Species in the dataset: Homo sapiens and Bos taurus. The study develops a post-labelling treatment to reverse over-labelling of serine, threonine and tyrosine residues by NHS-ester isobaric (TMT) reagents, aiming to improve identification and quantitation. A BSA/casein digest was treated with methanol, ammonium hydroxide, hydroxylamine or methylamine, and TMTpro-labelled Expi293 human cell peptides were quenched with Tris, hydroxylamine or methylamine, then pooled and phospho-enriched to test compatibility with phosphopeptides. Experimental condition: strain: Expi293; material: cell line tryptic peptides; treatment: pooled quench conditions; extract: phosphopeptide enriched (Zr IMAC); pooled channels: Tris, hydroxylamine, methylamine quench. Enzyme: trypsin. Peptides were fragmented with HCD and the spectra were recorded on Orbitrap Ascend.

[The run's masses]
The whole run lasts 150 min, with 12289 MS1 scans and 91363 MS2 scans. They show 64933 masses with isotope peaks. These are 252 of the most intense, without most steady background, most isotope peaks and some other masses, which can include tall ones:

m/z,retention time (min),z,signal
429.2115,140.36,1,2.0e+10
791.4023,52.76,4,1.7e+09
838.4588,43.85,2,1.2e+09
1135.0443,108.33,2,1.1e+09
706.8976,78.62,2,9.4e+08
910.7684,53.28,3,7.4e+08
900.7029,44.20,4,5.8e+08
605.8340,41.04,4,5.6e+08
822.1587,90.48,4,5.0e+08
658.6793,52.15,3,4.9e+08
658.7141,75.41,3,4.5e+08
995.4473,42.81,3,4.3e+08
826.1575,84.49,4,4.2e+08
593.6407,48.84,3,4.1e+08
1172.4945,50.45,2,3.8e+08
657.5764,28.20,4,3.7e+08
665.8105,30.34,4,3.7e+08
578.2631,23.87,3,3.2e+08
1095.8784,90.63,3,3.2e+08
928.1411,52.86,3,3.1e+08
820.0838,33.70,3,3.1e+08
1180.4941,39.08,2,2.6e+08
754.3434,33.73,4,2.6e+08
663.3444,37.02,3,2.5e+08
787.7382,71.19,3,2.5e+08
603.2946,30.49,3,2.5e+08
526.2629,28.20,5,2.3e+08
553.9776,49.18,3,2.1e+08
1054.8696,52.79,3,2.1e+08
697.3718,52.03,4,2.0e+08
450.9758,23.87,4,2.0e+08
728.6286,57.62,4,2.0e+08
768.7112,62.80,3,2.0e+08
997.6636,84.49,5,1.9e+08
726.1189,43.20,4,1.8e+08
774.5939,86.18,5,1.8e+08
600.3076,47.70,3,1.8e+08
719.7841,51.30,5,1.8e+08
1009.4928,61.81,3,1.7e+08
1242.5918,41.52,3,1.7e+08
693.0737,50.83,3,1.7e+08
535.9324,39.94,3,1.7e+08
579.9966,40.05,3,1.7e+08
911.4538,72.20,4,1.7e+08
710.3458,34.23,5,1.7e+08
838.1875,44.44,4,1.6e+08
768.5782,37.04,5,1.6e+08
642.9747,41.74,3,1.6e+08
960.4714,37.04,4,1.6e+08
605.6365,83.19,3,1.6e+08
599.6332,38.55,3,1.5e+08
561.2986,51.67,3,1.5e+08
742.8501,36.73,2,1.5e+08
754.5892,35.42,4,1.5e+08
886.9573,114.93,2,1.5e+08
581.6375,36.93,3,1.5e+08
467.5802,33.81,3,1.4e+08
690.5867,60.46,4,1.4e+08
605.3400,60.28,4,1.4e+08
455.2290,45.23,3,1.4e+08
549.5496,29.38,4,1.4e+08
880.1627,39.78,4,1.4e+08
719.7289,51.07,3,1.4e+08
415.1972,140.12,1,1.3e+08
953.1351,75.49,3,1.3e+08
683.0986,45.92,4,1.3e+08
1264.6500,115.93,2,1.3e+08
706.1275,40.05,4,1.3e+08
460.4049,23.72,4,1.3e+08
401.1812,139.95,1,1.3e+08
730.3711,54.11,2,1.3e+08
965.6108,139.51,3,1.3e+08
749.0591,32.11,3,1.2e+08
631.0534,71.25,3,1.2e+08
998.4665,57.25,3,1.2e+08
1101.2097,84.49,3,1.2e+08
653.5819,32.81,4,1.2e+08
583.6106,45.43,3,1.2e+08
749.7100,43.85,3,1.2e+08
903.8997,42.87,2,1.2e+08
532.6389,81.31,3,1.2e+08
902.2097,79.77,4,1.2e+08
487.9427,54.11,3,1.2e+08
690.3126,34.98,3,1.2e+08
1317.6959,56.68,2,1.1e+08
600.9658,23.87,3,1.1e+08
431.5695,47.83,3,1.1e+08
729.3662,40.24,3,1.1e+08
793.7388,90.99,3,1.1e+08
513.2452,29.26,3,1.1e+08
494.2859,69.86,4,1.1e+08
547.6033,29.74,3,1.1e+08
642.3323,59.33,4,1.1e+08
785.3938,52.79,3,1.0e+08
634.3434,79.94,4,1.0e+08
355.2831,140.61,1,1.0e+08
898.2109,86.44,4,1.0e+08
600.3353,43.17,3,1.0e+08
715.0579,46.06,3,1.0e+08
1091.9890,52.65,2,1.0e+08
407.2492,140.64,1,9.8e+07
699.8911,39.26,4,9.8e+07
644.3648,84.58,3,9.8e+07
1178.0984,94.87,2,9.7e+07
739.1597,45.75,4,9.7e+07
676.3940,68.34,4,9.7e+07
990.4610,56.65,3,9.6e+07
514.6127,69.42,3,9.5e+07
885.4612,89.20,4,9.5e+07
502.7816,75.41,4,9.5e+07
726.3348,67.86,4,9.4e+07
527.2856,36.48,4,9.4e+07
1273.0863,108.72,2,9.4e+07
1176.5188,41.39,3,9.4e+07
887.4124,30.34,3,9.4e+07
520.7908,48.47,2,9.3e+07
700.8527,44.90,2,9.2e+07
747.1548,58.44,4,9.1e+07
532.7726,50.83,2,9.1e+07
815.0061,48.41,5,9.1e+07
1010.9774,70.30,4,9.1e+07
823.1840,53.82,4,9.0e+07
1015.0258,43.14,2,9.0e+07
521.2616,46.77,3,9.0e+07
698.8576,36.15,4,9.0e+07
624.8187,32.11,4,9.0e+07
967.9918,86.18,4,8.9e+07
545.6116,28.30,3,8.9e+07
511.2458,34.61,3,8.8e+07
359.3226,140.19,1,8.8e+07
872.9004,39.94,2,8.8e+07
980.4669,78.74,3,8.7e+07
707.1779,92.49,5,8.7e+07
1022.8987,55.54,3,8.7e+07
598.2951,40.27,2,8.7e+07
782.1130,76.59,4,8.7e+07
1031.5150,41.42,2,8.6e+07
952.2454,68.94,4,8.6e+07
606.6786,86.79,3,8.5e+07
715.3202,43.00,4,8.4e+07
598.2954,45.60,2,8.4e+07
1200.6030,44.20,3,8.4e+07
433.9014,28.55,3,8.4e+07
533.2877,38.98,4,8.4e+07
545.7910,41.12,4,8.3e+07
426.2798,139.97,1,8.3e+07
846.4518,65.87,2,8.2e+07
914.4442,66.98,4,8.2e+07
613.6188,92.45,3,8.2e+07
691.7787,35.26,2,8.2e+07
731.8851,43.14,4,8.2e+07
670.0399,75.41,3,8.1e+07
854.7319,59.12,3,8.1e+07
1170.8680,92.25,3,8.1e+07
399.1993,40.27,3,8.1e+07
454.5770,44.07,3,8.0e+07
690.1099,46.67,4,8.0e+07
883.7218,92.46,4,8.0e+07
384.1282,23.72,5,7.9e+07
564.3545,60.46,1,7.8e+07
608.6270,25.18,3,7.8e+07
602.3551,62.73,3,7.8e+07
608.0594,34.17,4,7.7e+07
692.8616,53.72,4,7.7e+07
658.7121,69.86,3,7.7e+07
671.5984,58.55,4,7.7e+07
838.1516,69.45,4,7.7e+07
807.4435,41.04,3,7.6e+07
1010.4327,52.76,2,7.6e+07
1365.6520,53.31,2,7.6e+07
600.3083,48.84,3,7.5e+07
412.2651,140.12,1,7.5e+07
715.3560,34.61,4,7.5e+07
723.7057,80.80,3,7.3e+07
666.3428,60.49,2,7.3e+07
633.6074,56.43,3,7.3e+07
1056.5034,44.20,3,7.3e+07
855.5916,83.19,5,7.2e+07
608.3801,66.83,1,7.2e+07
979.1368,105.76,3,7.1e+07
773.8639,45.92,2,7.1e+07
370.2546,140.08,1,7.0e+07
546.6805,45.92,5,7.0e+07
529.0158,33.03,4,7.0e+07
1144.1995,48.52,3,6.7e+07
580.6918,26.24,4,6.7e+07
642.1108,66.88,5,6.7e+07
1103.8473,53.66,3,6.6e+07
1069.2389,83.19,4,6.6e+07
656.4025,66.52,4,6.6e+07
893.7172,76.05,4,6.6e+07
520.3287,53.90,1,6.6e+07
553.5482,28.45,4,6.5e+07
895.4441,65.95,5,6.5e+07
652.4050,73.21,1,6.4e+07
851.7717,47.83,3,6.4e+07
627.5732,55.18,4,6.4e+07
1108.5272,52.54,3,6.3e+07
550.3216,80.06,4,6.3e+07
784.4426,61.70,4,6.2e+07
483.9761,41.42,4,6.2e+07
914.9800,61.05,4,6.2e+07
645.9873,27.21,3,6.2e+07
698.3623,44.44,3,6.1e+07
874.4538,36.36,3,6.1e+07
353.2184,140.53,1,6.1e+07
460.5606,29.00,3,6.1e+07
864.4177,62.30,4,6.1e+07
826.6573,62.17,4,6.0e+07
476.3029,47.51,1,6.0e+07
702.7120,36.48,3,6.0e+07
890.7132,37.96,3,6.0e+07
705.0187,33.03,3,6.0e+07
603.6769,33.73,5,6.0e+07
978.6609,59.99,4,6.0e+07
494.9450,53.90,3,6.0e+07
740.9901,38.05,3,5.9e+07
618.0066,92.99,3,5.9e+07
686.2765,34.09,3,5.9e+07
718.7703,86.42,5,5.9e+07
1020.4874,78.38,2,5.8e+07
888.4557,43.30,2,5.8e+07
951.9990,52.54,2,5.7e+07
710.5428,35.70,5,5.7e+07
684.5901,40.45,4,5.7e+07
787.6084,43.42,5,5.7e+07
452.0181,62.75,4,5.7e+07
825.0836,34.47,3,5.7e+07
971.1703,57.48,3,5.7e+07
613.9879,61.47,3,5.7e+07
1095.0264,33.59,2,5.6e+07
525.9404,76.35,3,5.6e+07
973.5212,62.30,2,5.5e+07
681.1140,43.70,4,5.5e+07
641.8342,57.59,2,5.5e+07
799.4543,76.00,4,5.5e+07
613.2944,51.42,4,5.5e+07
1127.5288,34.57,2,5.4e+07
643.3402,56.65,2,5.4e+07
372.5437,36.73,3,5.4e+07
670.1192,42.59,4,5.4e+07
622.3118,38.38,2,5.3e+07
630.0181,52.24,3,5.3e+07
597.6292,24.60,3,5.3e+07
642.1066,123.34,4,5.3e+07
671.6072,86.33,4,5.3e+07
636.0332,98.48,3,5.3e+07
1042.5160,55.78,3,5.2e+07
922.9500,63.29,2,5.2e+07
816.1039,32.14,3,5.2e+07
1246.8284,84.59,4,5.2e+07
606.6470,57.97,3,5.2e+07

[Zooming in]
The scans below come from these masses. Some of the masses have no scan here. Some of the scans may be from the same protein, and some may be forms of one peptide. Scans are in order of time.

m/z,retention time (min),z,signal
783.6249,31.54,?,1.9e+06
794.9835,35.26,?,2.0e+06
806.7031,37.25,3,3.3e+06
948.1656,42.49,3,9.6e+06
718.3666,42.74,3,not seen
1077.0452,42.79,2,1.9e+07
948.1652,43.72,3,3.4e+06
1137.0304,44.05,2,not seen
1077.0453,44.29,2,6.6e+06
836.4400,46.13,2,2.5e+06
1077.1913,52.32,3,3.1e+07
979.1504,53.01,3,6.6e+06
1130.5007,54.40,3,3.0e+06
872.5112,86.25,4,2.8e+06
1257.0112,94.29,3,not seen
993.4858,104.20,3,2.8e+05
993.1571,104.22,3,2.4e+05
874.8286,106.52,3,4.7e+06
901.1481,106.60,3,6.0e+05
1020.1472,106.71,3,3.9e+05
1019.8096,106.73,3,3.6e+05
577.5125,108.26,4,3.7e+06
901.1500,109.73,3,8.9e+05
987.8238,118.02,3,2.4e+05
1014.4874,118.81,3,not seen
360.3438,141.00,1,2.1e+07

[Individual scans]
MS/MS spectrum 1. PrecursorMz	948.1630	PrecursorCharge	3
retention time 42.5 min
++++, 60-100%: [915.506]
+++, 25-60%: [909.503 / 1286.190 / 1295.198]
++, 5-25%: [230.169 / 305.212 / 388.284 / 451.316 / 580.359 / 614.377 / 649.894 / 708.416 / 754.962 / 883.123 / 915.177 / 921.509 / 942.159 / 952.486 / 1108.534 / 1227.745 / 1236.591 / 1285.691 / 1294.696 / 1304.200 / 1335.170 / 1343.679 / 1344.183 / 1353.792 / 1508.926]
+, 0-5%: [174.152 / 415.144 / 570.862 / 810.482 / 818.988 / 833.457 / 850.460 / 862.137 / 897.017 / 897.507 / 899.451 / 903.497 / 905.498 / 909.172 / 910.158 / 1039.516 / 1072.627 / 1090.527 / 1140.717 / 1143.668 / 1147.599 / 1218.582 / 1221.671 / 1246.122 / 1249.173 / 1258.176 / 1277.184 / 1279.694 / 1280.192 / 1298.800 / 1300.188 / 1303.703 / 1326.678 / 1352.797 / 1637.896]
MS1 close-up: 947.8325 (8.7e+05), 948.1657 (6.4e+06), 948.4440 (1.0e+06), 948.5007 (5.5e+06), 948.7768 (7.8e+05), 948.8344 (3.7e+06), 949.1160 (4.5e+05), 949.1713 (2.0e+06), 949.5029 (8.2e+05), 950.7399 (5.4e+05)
Possible peptides: {"(ac)-SESSSK(tmtpro)SS(ph)QPLASK(tmtpro)QEK(tmtpro)": "95%", "(ac)-SESSSK(tmtpro)S(ph)SQPLASK(tmtpro)QEK(tmtpro)": "5%"}
The peaks do not settle the modification site.
Source protein: High mobility group protein HMG-I/HMG-Y (HMGA1, P17096)
Matched peaks (first sequence): precursor-H3PO4+++ 915.506, y8++ 754.962, b9-H3PO4 1236.591, b6 952.486, precursor-H2O+++ 942.159, y1 451.316, y5++ 614.377, intact tag 305.212, b8-H3PO4 1108.534, y2 580.359, y5 1227.745, y3 708.416, y6++ 649.894, y8 1508.926, y9-NH3++ 810.482, y11-H3PO4++ 897.017, b7 1039.516, y4++ 570.862, y15+++ 862.137, y4 1140.717, b16-H3PO4++ 1147.599, b4-H2O 415.144, y9++ 818.988

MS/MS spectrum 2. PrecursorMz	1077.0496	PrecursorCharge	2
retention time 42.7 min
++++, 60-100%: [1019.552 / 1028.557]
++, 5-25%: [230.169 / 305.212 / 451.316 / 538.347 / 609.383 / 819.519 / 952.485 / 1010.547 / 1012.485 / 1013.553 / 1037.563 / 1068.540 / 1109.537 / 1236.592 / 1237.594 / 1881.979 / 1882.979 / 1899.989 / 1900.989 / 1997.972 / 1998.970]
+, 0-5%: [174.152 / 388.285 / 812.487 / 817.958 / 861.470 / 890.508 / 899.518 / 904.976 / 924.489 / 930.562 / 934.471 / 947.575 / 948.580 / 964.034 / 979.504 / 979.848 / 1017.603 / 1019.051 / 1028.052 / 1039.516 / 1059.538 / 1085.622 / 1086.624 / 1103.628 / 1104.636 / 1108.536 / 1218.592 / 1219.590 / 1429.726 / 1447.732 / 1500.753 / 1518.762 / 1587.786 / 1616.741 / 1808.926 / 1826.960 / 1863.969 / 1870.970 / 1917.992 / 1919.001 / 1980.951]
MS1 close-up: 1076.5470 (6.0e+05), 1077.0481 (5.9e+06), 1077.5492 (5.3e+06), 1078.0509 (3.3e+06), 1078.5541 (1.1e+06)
Against scan 1, this peptide measures about 689.38 Da lighter. Recurring here: scan 1's b6, b7 and y1.
Possible peptides: {"(ac)-SESSSK(tmtpro)SS(ph)QPLASK(tmtpro)": "98%"}
Source protein: High mobility group protein HMG-I/HMG-Y (HMGA1, P17096)
Matched peaks: y5 819.519, y2 538.347, precursor-NH3++ 1068.540, y3 609.383, b9-H3PO4 M+1 1237.594, b9-H3PO4 1236.592, y1 451.316, b6 952.485, intact tag 305.212, b8-H3PO4 M+1 1109.537, b8-H3PO4 1108.536, y8-H3PO4 M+1 1104.636, b7 1039.516, precursor-H3PO4++ 1028.052, y8-H3PO4 1103.628, a6 924.489, b6-H2O 934.471, y6 947.575

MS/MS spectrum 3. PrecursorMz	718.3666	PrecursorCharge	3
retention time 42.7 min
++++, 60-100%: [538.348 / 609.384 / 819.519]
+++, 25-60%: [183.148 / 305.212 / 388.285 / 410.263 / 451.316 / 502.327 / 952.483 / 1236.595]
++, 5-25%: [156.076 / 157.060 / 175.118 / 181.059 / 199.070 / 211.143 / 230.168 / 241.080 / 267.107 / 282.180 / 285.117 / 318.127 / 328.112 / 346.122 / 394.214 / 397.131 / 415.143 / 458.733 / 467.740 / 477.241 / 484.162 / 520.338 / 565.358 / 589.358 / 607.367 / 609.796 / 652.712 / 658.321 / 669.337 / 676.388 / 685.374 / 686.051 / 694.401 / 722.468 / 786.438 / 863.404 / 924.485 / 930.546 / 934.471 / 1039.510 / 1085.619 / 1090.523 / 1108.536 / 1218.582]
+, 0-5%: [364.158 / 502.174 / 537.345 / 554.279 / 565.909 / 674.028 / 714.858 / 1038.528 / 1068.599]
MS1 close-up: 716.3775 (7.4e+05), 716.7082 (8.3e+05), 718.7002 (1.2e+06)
Possible peptides: {"(ac)-SESSSK(tmtpro)SS(ph)QPLASK(tmtpro)": "35%", "(ac)-SESS(ph)SK(tmtpro)SSQPLASK(tmtpro)": "25%", "(ac)-S(ph)ESSSK(tmtpro)SSQPLASK(tmtpro)": "15%", "(ac)-SES(ph)SSK(tmtpro)SSQPLASK(tmtpro)": "10%"}
The peaks do not settle the modification site.
Source protein: High mobility group protein HMG-I/HMG-Y (HMGA1, P17096)
Matched peaks (first sequence): y3 609.384, y2 538.348, y5 819.519, y1 451.316, int PL-CO 183.148, b6 952.483, y5++ 410.263, b9-H3PO4 1236.595, intact tag 305.212, y4 722.468, b4-H2O 415.143, b2-H2O 241.080, b3-H2O 328.112, int PL 211.143, b6-H2O 934.471, b3 346.122, y2-H2O 520.338, b8-H3PO4 1108.536, int SSSK(tmtpro) 694.401, int SSK(tmtpro)-H2O 589.358, int PLA 282.180, b6-H2O++ 467.740, b7 1039.510, a6 924.485, y6-NH3 930.546, a3 318.127, int SSK(tmtpro) 607.367, b5-H2O 502.174

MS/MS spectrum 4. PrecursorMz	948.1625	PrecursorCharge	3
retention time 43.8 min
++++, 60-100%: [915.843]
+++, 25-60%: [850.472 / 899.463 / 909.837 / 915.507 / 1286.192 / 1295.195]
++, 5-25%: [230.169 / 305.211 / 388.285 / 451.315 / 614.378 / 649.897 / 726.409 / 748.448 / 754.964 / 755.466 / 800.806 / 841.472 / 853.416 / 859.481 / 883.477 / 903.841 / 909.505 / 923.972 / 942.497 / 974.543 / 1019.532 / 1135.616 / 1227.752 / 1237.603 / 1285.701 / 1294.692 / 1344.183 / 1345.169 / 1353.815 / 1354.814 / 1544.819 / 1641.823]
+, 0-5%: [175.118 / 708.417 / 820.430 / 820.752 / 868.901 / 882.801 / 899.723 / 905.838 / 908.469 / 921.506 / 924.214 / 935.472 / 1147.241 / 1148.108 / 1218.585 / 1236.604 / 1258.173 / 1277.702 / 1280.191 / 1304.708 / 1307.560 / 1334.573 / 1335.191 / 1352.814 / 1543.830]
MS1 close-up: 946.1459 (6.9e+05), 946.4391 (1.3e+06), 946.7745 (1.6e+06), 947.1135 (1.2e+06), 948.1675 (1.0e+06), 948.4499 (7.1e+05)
Possible peptides: {"(ac)-SESS(ph)SK(tmtpro)SSQPLASK(tmtpro)QEK(tmtpro)": "25%", "(ac)-S(ph)ESSSK(tmtpro)SSQPLASK(tmtpro)QEK(tmtpro)": "25%", "(ac)-SES(ph)SSK(tmtpro)SSQPLASK(tmtpro)QEK(tmtpro)": "15%", "(ac)-SESSS(ph)K(tmtpro)SSQPLASK(tmtpro)QEK(tmtpro)": "10%"}
The peaks do not settle the modification site.
Source protein: High mobility group protein HMG-I/HMG-Y (HMGA1, P17096), if the peptide is right
Matched peaks (first sequence): precursor-H3PO4+++ M+1 915.843, precursor-H3PO4+++ 915.507, y8++ M+1 755.466, intact tag 305.211, y8++ 754.964, y1 451.315, precursor-NH3+++ 942.497, y5++ 614.378, y6++ 649.897, b9-H3PO4 M+1 1237.603, y5 1227.752, b9-H3PO4 1236.604, y3 708.417, b9 1334.573

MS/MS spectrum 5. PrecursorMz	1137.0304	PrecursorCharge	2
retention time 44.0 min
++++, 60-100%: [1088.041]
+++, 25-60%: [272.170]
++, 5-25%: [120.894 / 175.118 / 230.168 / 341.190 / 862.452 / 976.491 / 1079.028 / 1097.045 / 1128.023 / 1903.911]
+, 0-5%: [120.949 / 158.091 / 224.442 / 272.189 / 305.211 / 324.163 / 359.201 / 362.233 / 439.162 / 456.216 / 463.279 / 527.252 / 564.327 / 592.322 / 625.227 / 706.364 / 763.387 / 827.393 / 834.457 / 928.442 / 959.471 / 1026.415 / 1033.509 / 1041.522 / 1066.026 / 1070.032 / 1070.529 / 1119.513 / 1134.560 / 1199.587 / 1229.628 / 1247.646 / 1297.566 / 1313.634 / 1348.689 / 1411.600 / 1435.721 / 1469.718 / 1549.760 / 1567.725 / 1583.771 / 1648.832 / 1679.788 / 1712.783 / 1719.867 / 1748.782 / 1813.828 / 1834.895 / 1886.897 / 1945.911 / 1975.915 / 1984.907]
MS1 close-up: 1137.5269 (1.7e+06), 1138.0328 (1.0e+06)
Possible peptides: {"(tmtpro)-GTENGVNGTLTSNVADS(ph)PR": "99%"}
Source protein: Translocating chain-associated membrane protein 1 (TRAM1, Q15629)
Matched peaks: precursor-H3PO4++ 1088.041, y2 272.170, y1 175.118, precursor-H2O++ 1128.023, b17-H3PO4 1903.911, y3-H3PO4 341.190, b6 862.452, b7 976.491, y13-H3PO4 1313.634, b3 592.322, b4 706.364, b16 1834.895, b5 763.387, y3 439.162, b14 1648.832, y15-H3PO4 1469.718, b1 362.233, b10 1247.646, y16-H3PO4 1583.771, y12-H3PO4 1199.587, a6 834.457, y8-H3PO4 827.393, b9 1134.560, b11 1348.689, b15 1719.867, y5 625.227, b2 463.279, y5-H3PO4 527.252, b13 1549.760, y9-H3PO4 928.442, y13 1411.600, y4-H3PO4 456.216, y12 1297.566, y10-H3PO4 1041.522, intact tag 305.211, b10-H2O 1229.628, y9 1026.415, y1-NH3 158.091, b7-NH3 959.471, a3 564.327, b8 1033.509, b12 1435.721

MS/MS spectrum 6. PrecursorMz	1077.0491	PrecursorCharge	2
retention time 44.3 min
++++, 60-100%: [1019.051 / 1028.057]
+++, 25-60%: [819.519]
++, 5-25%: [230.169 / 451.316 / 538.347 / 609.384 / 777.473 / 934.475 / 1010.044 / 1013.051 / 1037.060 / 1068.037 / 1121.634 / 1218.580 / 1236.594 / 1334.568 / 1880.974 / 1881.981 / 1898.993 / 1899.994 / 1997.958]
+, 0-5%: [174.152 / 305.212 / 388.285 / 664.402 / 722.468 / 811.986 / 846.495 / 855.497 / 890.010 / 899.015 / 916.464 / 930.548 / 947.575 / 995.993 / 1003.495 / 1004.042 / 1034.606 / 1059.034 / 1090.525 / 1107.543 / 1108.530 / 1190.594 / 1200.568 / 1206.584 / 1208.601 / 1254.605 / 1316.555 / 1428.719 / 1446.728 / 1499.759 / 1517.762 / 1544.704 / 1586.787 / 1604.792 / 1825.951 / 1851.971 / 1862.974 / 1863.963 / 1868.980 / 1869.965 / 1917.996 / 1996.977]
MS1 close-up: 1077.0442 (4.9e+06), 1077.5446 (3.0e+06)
Same precursor as scan 2, but 2 min later. A modification may sit on another residue here, which would move the fragments between the two sites. Recurring here: that scan's y1, y2, y3, y5 and y6.
Possible peptides: {"(ac)-SESSS(ph)K(tmtpro)SSQPLASK(tmtpro)": "90%", "(ac)-SESS(ph)SK(tmtpro)SSQPLASK(tmtpro)": "5%"}
The peaks do not settle the modification site.
Source protein: High mobility group protein HMG-I/HMG-Y (HMGA1, P17096)
Matched peaks (first sequence): precursor-H3PO4++ 1028.057, y5 819.519, y2 538.347, y3 609.384, precursor-H2O++ 1068.037, b9-H3PO4 1236.594, y1 451.316, y9++ 777.473, b6-H3PO4 934.475, b9 1334.568, y8 1121.634, y10-H3PO4++ 811.986, y7 1034.606, intact tag 305.212, b12-H3PO4 1517.762, b11-H3PO4 1446.728, y6 947.575, y11-H3PO4++ 855.497, y12-H3PO4++ 899.015, b8-H3PO4 1108.530, y4 722.468, b9-H2O 1316.555, b13-H3PO4 1604.792, y6-NH3 930.548, b11 1544.704

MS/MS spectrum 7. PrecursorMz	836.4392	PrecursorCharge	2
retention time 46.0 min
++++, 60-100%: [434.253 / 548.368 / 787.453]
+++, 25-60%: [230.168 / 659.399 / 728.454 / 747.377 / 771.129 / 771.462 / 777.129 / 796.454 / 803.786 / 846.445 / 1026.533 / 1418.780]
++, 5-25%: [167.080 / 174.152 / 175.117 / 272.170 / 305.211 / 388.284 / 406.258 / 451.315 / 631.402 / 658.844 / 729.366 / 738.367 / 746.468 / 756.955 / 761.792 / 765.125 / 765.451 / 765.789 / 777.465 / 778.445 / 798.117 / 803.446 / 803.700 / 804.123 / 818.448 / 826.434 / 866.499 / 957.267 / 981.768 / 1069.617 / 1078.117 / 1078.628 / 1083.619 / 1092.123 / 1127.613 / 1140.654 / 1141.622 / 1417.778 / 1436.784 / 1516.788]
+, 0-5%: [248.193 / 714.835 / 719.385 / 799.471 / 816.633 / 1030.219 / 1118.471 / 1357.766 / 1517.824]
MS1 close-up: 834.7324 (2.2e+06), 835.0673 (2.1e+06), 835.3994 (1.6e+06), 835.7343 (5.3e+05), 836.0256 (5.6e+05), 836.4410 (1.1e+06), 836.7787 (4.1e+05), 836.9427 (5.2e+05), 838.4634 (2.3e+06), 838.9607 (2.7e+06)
Possible peptides: {"(tmtpro)-EPSEVPT(ph)PK(tmtpro)": "95%"}
Source protein: High mobility group protein HMG-I/HMG-Y (HMGA1, P17096)
Matched peaks: precursor-H3PO4++ 787.453, y2 548.368, b1 434.253, b5 846.445, y4-H3PO4 728.454, b7-H3PO4 1026.533, b4 747.377, intact tag 305.211, y1 451.315, y8-H3PO4 1140.654, y4 826.434, a1 406.258, a5 818.448, y3-H3PO4 631.402, b4-H2O 729.366, a4 719.385

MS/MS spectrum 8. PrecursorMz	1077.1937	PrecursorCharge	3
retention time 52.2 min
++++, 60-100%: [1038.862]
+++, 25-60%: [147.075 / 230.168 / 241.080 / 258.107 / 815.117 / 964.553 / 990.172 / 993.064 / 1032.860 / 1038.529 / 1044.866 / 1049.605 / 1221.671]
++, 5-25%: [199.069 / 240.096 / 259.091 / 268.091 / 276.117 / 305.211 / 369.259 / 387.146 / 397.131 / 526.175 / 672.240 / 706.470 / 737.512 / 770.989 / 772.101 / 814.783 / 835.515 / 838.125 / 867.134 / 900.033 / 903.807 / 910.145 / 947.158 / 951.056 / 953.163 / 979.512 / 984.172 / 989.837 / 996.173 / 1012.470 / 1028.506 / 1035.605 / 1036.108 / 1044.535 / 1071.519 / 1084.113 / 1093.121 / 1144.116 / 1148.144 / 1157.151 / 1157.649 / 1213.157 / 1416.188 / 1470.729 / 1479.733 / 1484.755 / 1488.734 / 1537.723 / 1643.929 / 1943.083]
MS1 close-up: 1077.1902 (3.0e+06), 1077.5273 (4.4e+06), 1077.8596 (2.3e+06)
Possible peptides: {"(tmtpro)-K(tmtpro)LEK(tmtpro)EEEEGISQESS(ph)EEEQ": "50%", "(tmtpro)-K(tmtpro)LEK(tmtpro)EEEEGISQES(ph)SEEEQ": "45%"}
The peaks do not settle the modification site.
Source protein: High mobility group protein HMG-I/HMG-Y (HMGA1, P17096)
Matched peaks (first sequence): precursor-H3PO4+++ M+1 1044.866, b10++ 1049.605, b13++ 1221.671, y2-H2O 258.107, b8++ 964.553, b9++ 993.064, y1 147.075, b12++ M+1 1157.649, b11++ 1093.121, precursor-H3PO4+++ 1044.535, b7++ 900.033, precursor-NH3+++ 1071.519, b12++ 1157.151, b6++ 835.515, b5++ 770.989, intact tag 305.211, b11-H2O++ 1084.113, b1 737.512, y2-NH3 259.091, b4++ 706.470, b1++ 369.259, y2 276.117, b12-H2O++ 1148.144, b13-NH3++ 1213.157, y3-H2O 387.146

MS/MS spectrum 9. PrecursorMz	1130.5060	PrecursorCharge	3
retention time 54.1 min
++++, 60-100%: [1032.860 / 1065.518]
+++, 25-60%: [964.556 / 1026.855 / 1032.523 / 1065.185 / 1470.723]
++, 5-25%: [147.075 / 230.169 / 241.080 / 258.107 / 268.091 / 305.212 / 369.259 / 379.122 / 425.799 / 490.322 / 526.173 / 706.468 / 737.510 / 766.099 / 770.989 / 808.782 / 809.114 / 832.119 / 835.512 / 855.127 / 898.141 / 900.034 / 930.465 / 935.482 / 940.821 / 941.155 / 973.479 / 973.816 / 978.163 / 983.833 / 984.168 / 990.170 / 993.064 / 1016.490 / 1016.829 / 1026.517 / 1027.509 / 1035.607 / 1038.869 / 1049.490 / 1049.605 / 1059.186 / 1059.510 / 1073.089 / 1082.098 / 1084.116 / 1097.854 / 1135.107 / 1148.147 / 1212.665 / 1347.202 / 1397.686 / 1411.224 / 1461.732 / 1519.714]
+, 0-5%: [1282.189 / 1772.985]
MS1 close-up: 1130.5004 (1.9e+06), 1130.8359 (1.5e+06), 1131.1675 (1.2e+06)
Possible peptides: {"(tmtpro)-K(tmtpro)LEK(tmtpro)EEEEGIS(ph)QES(ph)S(ph)EEEQ": "98%"}
Source protein: High mobility group protein HMG-I/HMG-Y (HMGA1, P17096)
Matched peaks: b8++ 964.556, b10++ 1049.605, b9++ 993.064, b13-H3PO4++ 1212.665, b7++ 900.034, b6++ 835.512, b12-H3PO4++ 1148.147, b11-H3PO4++ 1084.116, y2-H2O 258.107, b5++ 770.989, b4++ 706.468, b1++ 369.259, y1 147.075, intact tag 305.212, b1 737.510, b3++ 490.322, b2++ 425.799

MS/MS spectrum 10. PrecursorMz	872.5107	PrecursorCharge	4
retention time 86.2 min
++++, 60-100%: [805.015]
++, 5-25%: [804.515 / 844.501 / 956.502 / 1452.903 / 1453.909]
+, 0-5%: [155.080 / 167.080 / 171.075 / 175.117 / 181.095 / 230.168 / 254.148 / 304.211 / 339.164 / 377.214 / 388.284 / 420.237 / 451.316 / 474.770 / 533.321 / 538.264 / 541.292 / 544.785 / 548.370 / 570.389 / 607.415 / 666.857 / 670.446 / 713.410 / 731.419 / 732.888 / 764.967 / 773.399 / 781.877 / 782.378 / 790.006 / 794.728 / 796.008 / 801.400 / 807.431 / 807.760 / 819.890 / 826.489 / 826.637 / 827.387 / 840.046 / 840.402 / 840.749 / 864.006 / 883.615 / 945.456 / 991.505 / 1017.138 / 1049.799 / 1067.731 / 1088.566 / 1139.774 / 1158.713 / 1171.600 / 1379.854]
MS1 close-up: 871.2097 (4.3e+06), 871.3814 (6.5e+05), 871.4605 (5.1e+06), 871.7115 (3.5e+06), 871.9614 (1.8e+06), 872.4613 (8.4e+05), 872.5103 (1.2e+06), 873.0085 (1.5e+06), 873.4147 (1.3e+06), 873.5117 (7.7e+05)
Possible peptides: {"(tmtpro)-K(tmtpro)LM(ox)EEISTSAAPAARPAAAK(tmtpro)LK(tmtpro)": "60%"}
Source protein: E1A-binding protein p400 (EP400, Q96L91), if the peptide is right
Matched peaks: y1 451.316, y4 1067.731

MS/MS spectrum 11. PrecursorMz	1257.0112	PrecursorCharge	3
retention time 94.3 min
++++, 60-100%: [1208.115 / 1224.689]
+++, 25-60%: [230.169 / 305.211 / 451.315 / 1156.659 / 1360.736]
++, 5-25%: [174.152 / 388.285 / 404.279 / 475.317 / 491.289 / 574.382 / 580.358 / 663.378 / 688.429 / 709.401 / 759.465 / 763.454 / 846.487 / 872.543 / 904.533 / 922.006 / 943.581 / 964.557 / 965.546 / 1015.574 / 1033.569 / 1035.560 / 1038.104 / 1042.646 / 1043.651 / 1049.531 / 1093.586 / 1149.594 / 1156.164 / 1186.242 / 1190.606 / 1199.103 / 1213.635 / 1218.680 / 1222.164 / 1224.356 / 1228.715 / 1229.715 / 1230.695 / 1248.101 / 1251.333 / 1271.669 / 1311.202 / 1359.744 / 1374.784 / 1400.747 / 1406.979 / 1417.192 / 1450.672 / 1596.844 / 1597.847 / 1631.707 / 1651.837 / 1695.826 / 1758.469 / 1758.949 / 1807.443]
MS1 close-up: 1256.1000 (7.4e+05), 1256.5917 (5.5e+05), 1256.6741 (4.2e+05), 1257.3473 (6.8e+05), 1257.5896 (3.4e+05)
Possible peptides: {"(tmtpro)-VAVNALAVGEPGTASK(tmtpro)PAS(ph)PIGGPTQEEK(tmtpro) via the M+1 peak": "95%"}
Source protein: E1A-binding protein p400 (EP400, Q96L91)
Matched peaks: y1 451.315, b19-H3PO4++ M+1 1156.659, y10 M+1 1360.736, intact tag 305.211, y8 1149.594, b8 M+1 1043.651, b1 404.279, b10 M+1 1229.715, b8 1042.646, b10 1228.715, b6 872.543, b5 759.465, b7 943.581, y10 1359.744, b4 688.429, y26++ 1597.847, y6 1035.560, b3 574.382, y13-H3PO4 1596.844, b2 475.317, y18-NH3++ 1213.635, y3 709.401, y2 580.358, b19-H3PO4++ 1156.164

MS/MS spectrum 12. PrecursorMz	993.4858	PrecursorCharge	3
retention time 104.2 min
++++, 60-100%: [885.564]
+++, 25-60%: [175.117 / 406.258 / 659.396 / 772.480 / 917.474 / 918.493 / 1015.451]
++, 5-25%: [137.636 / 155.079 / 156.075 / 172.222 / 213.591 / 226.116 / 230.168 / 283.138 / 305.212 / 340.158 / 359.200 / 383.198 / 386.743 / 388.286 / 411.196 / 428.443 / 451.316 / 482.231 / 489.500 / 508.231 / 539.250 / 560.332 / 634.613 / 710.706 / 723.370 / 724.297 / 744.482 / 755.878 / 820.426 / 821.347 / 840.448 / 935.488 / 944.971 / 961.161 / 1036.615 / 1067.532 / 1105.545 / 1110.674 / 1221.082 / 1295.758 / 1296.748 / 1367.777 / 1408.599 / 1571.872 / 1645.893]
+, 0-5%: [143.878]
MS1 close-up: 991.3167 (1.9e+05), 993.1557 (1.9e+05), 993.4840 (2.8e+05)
Possible peptides: {"(tmtpro)-TPGVLLPGAGGAAGFGM(ox)TSPPPPTS(ph)PSR via the M+1 peak": "90%", "(tmtpro)-TPGVLLPGAGGAAGFGM(ox)TSPPPPT(ph)SPSR via the M+1 peak": "5%"}
The peaks do not settle the modification site.
Source protein: E1A-binding protein p400 (EP400, Q96L91) (or a close relative)
Matched peaks (first sequence): b6 885.564, b1 406.258, y9 1015.451, b5 772.480, b4 659.396, y9-H3PO4 917.474, y1 175.117, y7 821.347, intact tag 305.212, int PGA 226.116, int PGAGG 340.158, int PGAGGA 411.196, y7-H3PO4 723.370, y3 359.200, y9++ 508.231, int PGAG 283.138, b9 1110.674, b3 560.332, y8-H3PO4 820.426, a5 744.482, b12 1295.758, y11-H3PO4 1105.545, y6 724.297, int PG 155.079

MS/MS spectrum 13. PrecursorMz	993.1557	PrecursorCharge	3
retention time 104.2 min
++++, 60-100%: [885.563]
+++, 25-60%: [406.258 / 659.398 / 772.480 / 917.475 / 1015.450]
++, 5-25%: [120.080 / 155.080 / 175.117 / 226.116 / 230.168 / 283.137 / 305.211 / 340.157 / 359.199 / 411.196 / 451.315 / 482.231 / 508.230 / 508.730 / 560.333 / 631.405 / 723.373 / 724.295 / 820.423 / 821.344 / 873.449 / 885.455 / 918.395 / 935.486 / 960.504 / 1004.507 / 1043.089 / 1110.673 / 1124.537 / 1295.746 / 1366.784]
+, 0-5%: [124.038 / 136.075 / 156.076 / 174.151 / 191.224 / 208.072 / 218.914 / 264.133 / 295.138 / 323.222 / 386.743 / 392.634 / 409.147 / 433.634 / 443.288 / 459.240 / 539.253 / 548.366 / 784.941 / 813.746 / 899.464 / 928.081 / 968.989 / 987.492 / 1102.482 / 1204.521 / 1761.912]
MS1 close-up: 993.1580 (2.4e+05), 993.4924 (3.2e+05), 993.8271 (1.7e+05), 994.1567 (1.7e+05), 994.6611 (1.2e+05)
Possible peptides: {"(tmtpro)-TPGVLLPGAGGAAGFGM(ox)TSPPPPTS(ph)PSR": "95%"}
Source protein: E1A-binding protein p400 (EP400, Q96L91) (or a close relative)
Matched peaks: b6 885.563, b5 772.480, y9 1015.450, b1 406.258, b4 659.398, y9-H3PO4 917.475, y7 821.344, y3 359.199, y8 918.395, y7-H3PO4 723.373, b3 560.333, b9 1110.673, a4 631.405, y10-H3PO4 1004.507, intact tag 305.211, int PGAGG 340.157, y1 175.117, y9++ M+1 508.730, y8-H3PO4 820.423, b13 1366.784, int PGA 226.116, y9++ 508.230, b12 1295.746, int PG 155.080, Imm-F 120.080, int PGAGGA 411.196, int PGAG 283.137, precursor-H3PO4+++ 960.504, y6 724.295, y10 1102.482, int GFGM(ox) 409.147, y9-H3PO4++ 459.240

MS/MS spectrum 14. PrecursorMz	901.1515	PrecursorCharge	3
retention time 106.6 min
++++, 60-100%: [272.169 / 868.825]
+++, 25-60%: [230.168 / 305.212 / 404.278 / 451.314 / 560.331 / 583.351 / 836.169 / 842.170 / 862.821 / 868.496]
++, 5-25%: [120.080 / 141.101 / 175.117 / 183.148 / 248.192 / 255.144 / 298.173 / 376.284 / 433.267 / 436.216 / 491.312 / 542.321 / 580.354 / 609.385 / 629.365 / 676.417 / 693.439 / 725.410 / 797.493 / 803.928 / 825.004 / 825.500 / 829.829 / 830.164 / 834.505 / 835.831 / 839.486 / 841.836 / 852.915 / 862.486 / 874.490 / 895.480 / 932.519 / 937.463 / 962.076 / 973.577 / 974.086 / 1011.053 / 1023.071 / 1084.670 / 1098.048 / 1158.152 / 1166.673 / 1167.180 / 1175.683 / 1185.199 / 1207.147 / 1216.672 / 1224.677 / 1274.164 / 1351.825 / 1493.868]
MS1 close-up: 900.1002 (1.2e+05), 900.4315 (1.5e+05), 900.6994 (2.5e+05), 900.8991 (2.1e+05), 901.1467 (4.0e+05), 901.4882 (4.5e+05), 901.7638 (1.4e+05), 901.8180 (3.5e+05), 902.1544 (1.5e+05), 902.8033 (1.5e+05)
Possible peptides: {"(tmtpro)-VSS(ph)PLSPLSPGIK(tmtpro)S(ph)PTIPR": "98%"}
Source protein: CTTNBP2 N-terminal-like protein (CTTNBP2NL, Q9P2B4)
Matched peaks: precursor-H3PO4+++ M+1 868.825, y2 272.169, precursor-H3PO4+++ 868.496, b3-H3PO4 560.331, y5 583.351, b1 404.278, intact tag 305.212, y13-H3PO4++ M+1 825.500, b6-H2O 937.463, y1 175.117, precursor-NH3+++ 895.480, y13-H3PO4++ 825.004, y10-H3PO4++ 676.417, y10-H3PO4 1351.825, y2-NH3 255.144, b2 491.312, y10++ 725.410, y7-H3PO4 1084.670, a1 376.284, b14-H3PO4++ 1011.053, int PLS 298.173, y16-H3PO4++ 973.577

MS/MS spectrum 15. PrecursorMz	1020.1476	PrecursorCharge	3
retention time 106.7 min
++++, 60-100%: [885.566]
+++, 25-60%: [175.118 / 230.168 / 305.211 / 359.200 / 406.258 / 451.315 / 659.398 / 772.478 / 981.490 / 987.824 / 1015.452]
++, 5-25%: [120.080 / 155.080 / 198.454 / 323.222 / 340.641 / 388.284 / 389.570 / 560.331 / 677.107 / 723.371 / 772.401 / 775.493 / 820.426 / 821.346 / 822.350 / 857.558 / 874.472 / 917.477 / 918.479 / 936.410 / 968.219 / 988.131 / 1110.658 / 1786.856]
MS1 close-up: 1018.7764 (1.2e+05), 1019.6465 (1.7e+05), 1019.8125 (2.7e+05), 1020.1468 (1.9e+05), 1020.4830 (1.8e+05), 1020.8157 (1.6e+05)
Possible peptides: {"(tmtpro)-TPGVLLPGAGGAAGFGM(ox)TS(ph)PPPPTS(ph)PSR via the M+1 peak": "80%", "(tmtpro)-TPGVLLPGAGGAAGFGM(ox)T(ph)SPPPPTS(ph)PSR via the M+1 peak": "5%"}
The peaks do not settle the modification site.
Source protein: E1A-binding protein p400 (EP400, Q96L91) (or a close relative)
Matched peaks (first sequence): b6 885.566, b1 406.258, b5 772.478, y9 1015.452, b4 659.398, y3 359.200, y1 175.118, intact tag 305.211, y9-H3PO4 M+1 918.479, y9-H3PO4 917.477, y7 M+1 822.350, y7 821.346, int PG 155.080, Imm-F 120.080, y7-H3PO4 723.371, y8-H3PO4 820.426, b3 560.331

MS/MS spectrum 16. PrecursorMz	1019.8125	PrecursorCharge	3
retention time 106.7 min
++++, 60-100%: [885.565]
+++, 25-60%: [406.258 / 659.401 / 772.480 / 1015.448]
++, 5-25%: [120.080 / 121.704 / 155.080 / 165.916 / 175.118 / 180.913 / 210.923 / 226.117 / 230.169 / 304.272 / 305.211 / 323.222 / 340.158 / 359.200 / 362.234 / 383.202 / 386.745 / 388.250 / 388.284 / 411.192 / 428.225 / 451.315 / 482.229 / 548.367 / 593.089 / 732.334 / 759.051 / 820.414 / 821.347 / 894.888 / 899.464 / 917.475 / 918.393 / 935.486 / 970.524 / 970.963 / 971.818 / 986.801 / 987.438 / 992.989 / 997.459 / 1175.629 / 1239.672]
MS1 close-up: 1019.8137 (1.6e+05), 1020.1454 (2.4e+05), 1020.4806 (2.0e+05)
Compared with scan 13, this peptide measures about 79.97 Da heavier. Shared peaks include scan 13's b4, b5, b6, y1, y3, y7, y8 and y9.
Possible peptides: {"(tmtpro)-TPGVLLPGAGGAAGFGM(ox)TS(ph)PPPPTS(ph)PSR": "85%", "(tmtpro)-TPGVLLPGAGGAAGFGM(ox)T(ph)SPPPPTS(ph)PSR": "5%"}
The peaks do not settle the modification site.
Source protein: E1A-binding protein p400 (EP400, Q96L91) (or a close relative)
Matched peaks (first sequence): b6 885.565, b5 772.480, b1 406.258, y9 1015.448, b4 659.401, y9-H3PO4 917.475, y7 821.347, y3 359.200, y1 175.118, int PGA 226.117, int PGAGGA 411.192, intact tag 305.211, y8 918.393, y4-H3PO4 428.225, Imm-F 120.080, y8-H3PO4 820.414, int PG 155.080, int PGAGG 340.158

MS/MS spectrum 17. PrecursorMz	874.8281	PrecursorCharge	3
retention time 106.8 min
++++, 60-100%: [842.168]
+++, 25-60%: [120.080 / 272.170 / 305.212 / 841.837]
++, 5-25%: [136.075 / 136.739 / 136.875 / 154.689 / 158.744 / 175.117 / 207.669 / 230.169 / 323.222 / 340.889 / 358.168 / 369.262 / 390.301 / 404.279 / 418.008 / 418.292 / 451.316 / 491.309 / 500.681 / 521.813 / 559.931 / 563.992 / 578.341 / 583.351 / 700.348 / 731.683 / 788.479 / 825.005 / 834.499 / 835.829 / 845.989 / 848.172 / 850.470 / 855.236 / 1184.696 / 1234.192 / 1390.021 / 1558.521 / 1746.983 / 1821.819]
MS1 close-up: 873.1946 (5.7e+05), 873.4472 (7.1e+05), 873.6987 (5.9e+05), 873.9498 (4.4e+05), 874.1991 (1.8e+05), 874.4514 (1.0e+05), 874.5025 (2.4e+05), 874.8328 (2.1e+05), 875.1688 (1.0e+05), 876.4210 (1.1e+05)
Possible peptides: {"(tmtpro)-VSSPLSPLSPGIK(tmtpro)S(ph)PTIPR via the M+1 peak": "60%", "(tmtpro)-VSSPLSPLS(ph)PGIK(tmtpro)SPTIPR via the M+1 peak": "25%"}
The peaks do not settle the modification site.
Source protein: CTTNBP2 N-terminal-like protein (CTTNBP2NL, Q9P2B4)
Matched peaks (first sequence): precursor-H3PO4+++ M+1 842.168, precursor-H3PO4+++ 841.837, y2 272.170, intact tag 305.212, b5 788.479, y5 583.351, y13-H3PO4++ 825.005, b2 491.309, b3 578.341, y13 1746.983, y1 175.117, b1 404.279

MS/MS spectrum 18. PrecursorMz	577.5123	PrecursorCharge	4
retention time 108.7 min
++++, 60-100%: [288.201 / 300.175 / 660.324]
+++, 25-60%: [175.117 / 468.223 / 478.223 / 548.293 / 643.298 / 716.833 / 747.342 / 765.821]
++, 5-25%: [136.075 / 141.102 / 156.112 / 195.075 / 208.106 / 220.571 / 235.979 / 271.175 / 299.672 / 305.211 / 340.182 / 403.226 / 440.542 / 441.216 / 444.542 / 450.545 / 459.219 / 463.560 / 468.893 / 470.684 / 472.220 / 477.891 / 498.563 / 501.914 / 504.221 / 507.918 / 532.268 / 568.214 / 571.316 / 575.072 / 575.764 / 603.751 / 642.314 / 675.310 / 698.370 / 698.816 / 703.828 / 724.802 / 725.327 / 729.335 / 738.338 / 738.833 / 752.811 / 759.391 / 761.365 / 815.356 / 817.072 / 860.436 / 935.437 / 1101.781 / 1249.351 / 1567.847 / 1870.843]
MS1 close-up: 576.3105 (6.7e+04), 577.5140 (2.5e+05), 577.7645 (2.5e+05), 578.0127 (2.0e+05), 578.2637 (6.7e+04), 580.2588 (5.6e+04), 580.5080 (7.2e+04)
Possible peptides: no reliable match

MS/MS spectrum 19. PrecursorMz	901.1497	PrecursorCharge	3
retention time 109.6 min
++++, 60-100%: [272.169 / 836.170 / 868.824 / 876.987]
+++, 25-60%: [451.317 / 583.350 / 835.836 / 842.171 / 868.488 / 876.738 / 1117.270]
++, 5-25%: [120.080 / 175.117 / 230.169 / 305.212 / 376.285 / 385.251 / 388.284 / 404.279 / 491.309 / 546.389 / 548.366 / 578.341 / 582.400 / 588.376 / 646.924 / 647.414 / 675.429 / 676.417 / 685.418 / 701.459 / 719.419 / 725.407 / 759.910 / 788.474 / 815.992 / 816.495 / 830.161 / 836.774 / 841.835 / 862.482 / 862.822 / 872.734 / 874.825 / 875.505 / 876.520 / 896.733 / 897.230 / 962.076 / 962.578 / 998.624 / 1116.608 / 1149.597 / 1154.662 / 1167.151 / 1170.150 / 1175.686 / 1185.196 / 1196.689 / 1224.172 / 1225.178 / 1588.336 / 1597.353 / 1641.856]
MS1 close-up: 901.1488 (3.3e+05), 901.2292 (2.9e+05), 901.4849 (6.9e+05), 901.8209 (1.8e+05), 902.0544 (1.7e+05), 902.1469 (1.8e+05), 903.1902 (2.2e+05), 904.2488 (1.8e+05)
Same precursor as scan 14, but 3 min later. A modification may sit on another residue here, which would move the fragments between the two sites. Shared peaks include scan 14's b1, b2, y1, y2, y5 and y10++.
Possible peptides: {"(tmtpro)-VSSPLSPLS(ph)PGIK(tmtpro)S(ph)PTIPR": "98%"}
Source protein: CTTNBP2 N-terminal-like protein (CTTNBP2NL, Q9P2B4)
Matched peaks: precursor-H3PO4+++ M+1 868.824, y2 272.169, precursor-H3PO4+++ 868.488, y5 583.350, b6 875.505, y10-H3PO4++ 676.417, b1 404.279, b3 578.341, b9-H3PO4 1154.662, intact tag 305.212, y1 175.117, b5 788.474, y10++ 725.407, a1 376.285, b2 491.309, y3 385.251, y11-H3PO4++ 759.910

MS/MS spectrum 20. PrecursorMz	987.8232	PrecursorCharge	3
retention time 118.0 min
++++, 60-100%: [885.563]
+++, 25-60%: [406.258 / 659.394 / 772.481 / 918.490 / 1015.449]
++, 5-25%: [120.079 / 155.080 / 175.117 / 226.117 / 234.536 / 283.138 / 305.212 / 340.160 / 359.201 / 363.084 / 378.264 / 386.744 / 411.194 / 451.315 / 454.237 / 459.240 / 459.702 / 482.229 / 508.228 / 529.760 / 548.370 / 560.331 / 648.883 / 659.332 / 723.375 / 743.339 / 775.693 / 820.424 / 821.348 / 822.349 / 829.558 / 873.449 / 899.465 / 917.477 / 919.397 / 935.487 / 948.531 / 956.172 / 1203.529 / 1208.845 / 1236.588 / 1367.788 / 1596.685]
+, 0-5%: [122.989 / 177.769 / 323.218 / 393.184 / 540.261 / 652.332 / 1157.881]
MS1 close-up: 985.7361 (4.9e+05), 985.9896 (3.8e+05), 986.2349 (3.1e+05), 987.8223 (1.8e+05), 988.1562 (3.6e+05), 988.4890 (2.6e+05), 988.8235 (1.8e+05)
Compared with scan 13, this peptide measures about 16.00 Da lighter. The peaks in common include scan 13's b4, b5, b6, y1, y3, y7, y9 and y9++.
Possible peptides: {"(tmtpro)-TPGVLLPGAGGAAGFGMTSPPPPTS(ph)PSR": "85%", "(tmtpro)-TPGVLLPGAGGAAGFGMTSPPPPT(ph)SPSR": "5%"}
The peaks do not settle the modification site.
Source protein: E1A-binding protein p400 (EP400, Q96L91) (or a close relative)
Matched peaks (first sequence): b6 885.563, b5 772.481, y9 1015.449, b1 406.258, b4 659.394, y9-H3PO4 917.477, int PGAGGA 411.194, y3 359.201, intact tag 305.212, y1 175.117, int PGA 226.117, Imm-F 120.079, y7 821.348, y8-H3PO4 820.424, y11 1203.529, int PGAGG 340.160, int PG 155.080, int PGAG 283.138, y9++ 508.228, y7-H3PO4 723.375, y8++ 459.702, b3 560.331, a1 378.264, y9-H3PO4++ 459.240, y12-H3PO4 1236.588

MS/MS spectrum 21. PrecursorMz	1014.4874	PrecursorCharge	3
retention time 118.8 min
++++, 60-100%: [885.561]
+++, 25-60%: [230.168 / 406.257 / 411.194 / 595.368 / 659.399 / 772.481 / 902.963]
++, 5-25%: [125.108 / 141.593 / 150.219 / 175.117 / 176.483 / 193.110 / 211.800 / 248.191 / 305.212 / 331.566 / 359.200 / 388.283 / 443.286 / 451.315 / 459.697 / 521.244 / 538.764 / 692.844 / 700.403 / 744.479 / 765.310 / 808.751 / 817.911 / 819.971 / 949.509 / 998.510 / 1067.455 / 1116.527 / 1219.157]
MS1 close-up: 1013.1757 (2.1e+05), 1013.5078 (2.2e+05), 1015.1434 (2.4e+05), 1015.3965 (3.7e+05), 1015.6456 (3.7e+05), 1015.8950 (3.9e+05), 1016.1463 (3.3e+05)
Possible peptides: {"(tmtpro)-TPGVLLPGAGGAAGFGMTS(ph)PPPPTS(ph)PSR": "45%", "(tmtpro)-TPGVLLPGAGGAAGFGMT(ph)SPPPPTS(ph)PSR": "5%"}
The peaks do not settle the modification site.
Source protein: E1A-binding protein p400 (EP400, Q96L91) (or a close relative), if the peptide is right
Matched peaks (first sequence): b6 885.561, b1 406.257, b5 772.481, b4 659.399, int PGAGGA 411.194, intact tag 305.212, y1 175.117, y3 359.200

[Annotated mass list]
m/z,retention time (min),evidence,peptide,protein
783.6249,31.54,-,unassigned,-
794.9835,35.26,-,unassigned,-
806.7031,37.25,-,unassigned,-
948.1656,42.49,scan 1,(ac)-SESSSK(tmtpro)SS(ph)QPLASK(tmtpro)QEK(tmtpro) (site uncertain),HMGA1
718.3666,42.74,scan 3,(ac)-SESSSK(tmtpro)SS(ph)QPLASK(tmtpro) (site uncertain),HMGA1
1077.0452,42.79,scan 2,(ac)-SESSSK(tmtpro)SS(ph)QPLASK(tmtpro),HMGA1
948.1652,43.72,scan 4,(ac)-SESS(ph)SK(tmtpro)SSQPLASK(tmtpro)QEK(tmtpro) (only a guess),"HMGA1, if the peptide is right"
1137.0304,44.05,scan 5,(tmtpro)-GTENGVNGTLTSNVADS(ph)PR,TRAM1
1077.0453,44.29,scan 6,(ac)-SESSS(ph)K(tmtpro)SSQPLASK(tmtpro) (site uncertain),HMGA1
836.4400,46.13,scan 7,(tmtpro)-EPSEVPT(ph)PK(tmtpro),HMGA1
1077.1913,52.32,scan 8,(tmtpro)-K(tmtpro)LEK(tmtpro)EEEEGISQESS(ph)EEEQ (site uncertain),HMGA1
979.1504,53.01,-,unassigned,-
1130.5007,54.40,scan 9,(tmtpro)-K(tmtpro)LEK(tmtpro)EEEEGIS(ph)QES(ph)S(ph)EEEQ,HMGA1
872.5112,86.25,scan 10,(tmtpro)-K(tmtpro)LM(ox)EEISTSAAPAARPAAAK(tmtpro)LK(tmtpro) (uncertain),"EP400, if the peptide is right"
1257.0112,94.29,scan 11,(tmtpro)-VAVNALAVGEPGTASK(tmtpro)PAS(ph)PIGGPTQEEK(tmtpro) via the M+1 peak,EP400
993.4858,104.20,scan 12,(tmtpro)-TPGVLLPGAGGAAGFGM(ox)TSPPPPTS(ph)PSR via the M+1 peak (site uncertain),EP400 (or a close relative)
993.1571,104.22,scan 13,(tmtpro)-TPGVLLPGAGGAAGFGM(ox)TSPPPPTS(ph)PSR,EP400 (or a close relative)
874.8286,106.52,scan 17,(tmtpro)-VSSPLSPLSPGIK(tmtpro)S(ph)PTIPR via the M+1 peak (site uncertain),CTTNBP2NL
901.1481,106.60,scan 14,(tmtpro)-VSS(ph)PLSPLSPGIK(tmtpro)S(ph)PTIPR,CTTNBP2NL
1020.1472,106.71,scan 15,(tmtpro)-TPGVLLPGAGGAAGFGM(ox)TS(ph)PPPPTS(ph)PSR via the M+1 peak (site uncertain),EP400 (or a close relative)
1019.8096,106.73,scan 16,(tmtpro)-TPGVLLPGAGGAAGFGM(ox)TS(ph)PPPPTS(ph)PSR (site uncertain),EP400 (or a close relative)
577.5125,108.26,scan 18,unassigned,-
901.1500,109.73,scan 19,(tmtpro)-VSSPLSPLS(ph)PGIK(tmtpro)S(ph)PTIPR,CTTNBP2NL
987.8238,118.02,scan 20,(tmtpro)-TPGVLLPGAGGAAGFGMTSPPPPTS(ph)PSR (site uncertain),EP400 (or a close relative)
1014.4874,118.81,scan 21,(tmtpro)-TPGVLLPGAGGAAGFGMTS(ph)PPPPTS(ph)PSR (only a guess),"EP400 (or a close relative), if the peptide is right"
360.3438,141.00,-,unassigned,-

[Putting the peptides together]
- Scans 1, 2, 3, 6, 7, 8 and 9: 4 peptides of High mobility group protein HMG-I/HMG-Y (HMGA1, P17096). These scans cover residues 2-18, 47-55 and 89-107 of its 107 residues. Scan 4 may belong here too.
- Scans 11, 12, 13, 15, 16 and 20: 2 peptides of E1A-binding protein p400 (EP400, Q96L91). These scans cover residues 297-324 and 1714-1742 of its 3159 residues. 1 of the peptides could also come from a close relative. Scans 10 and 21 may belong here too.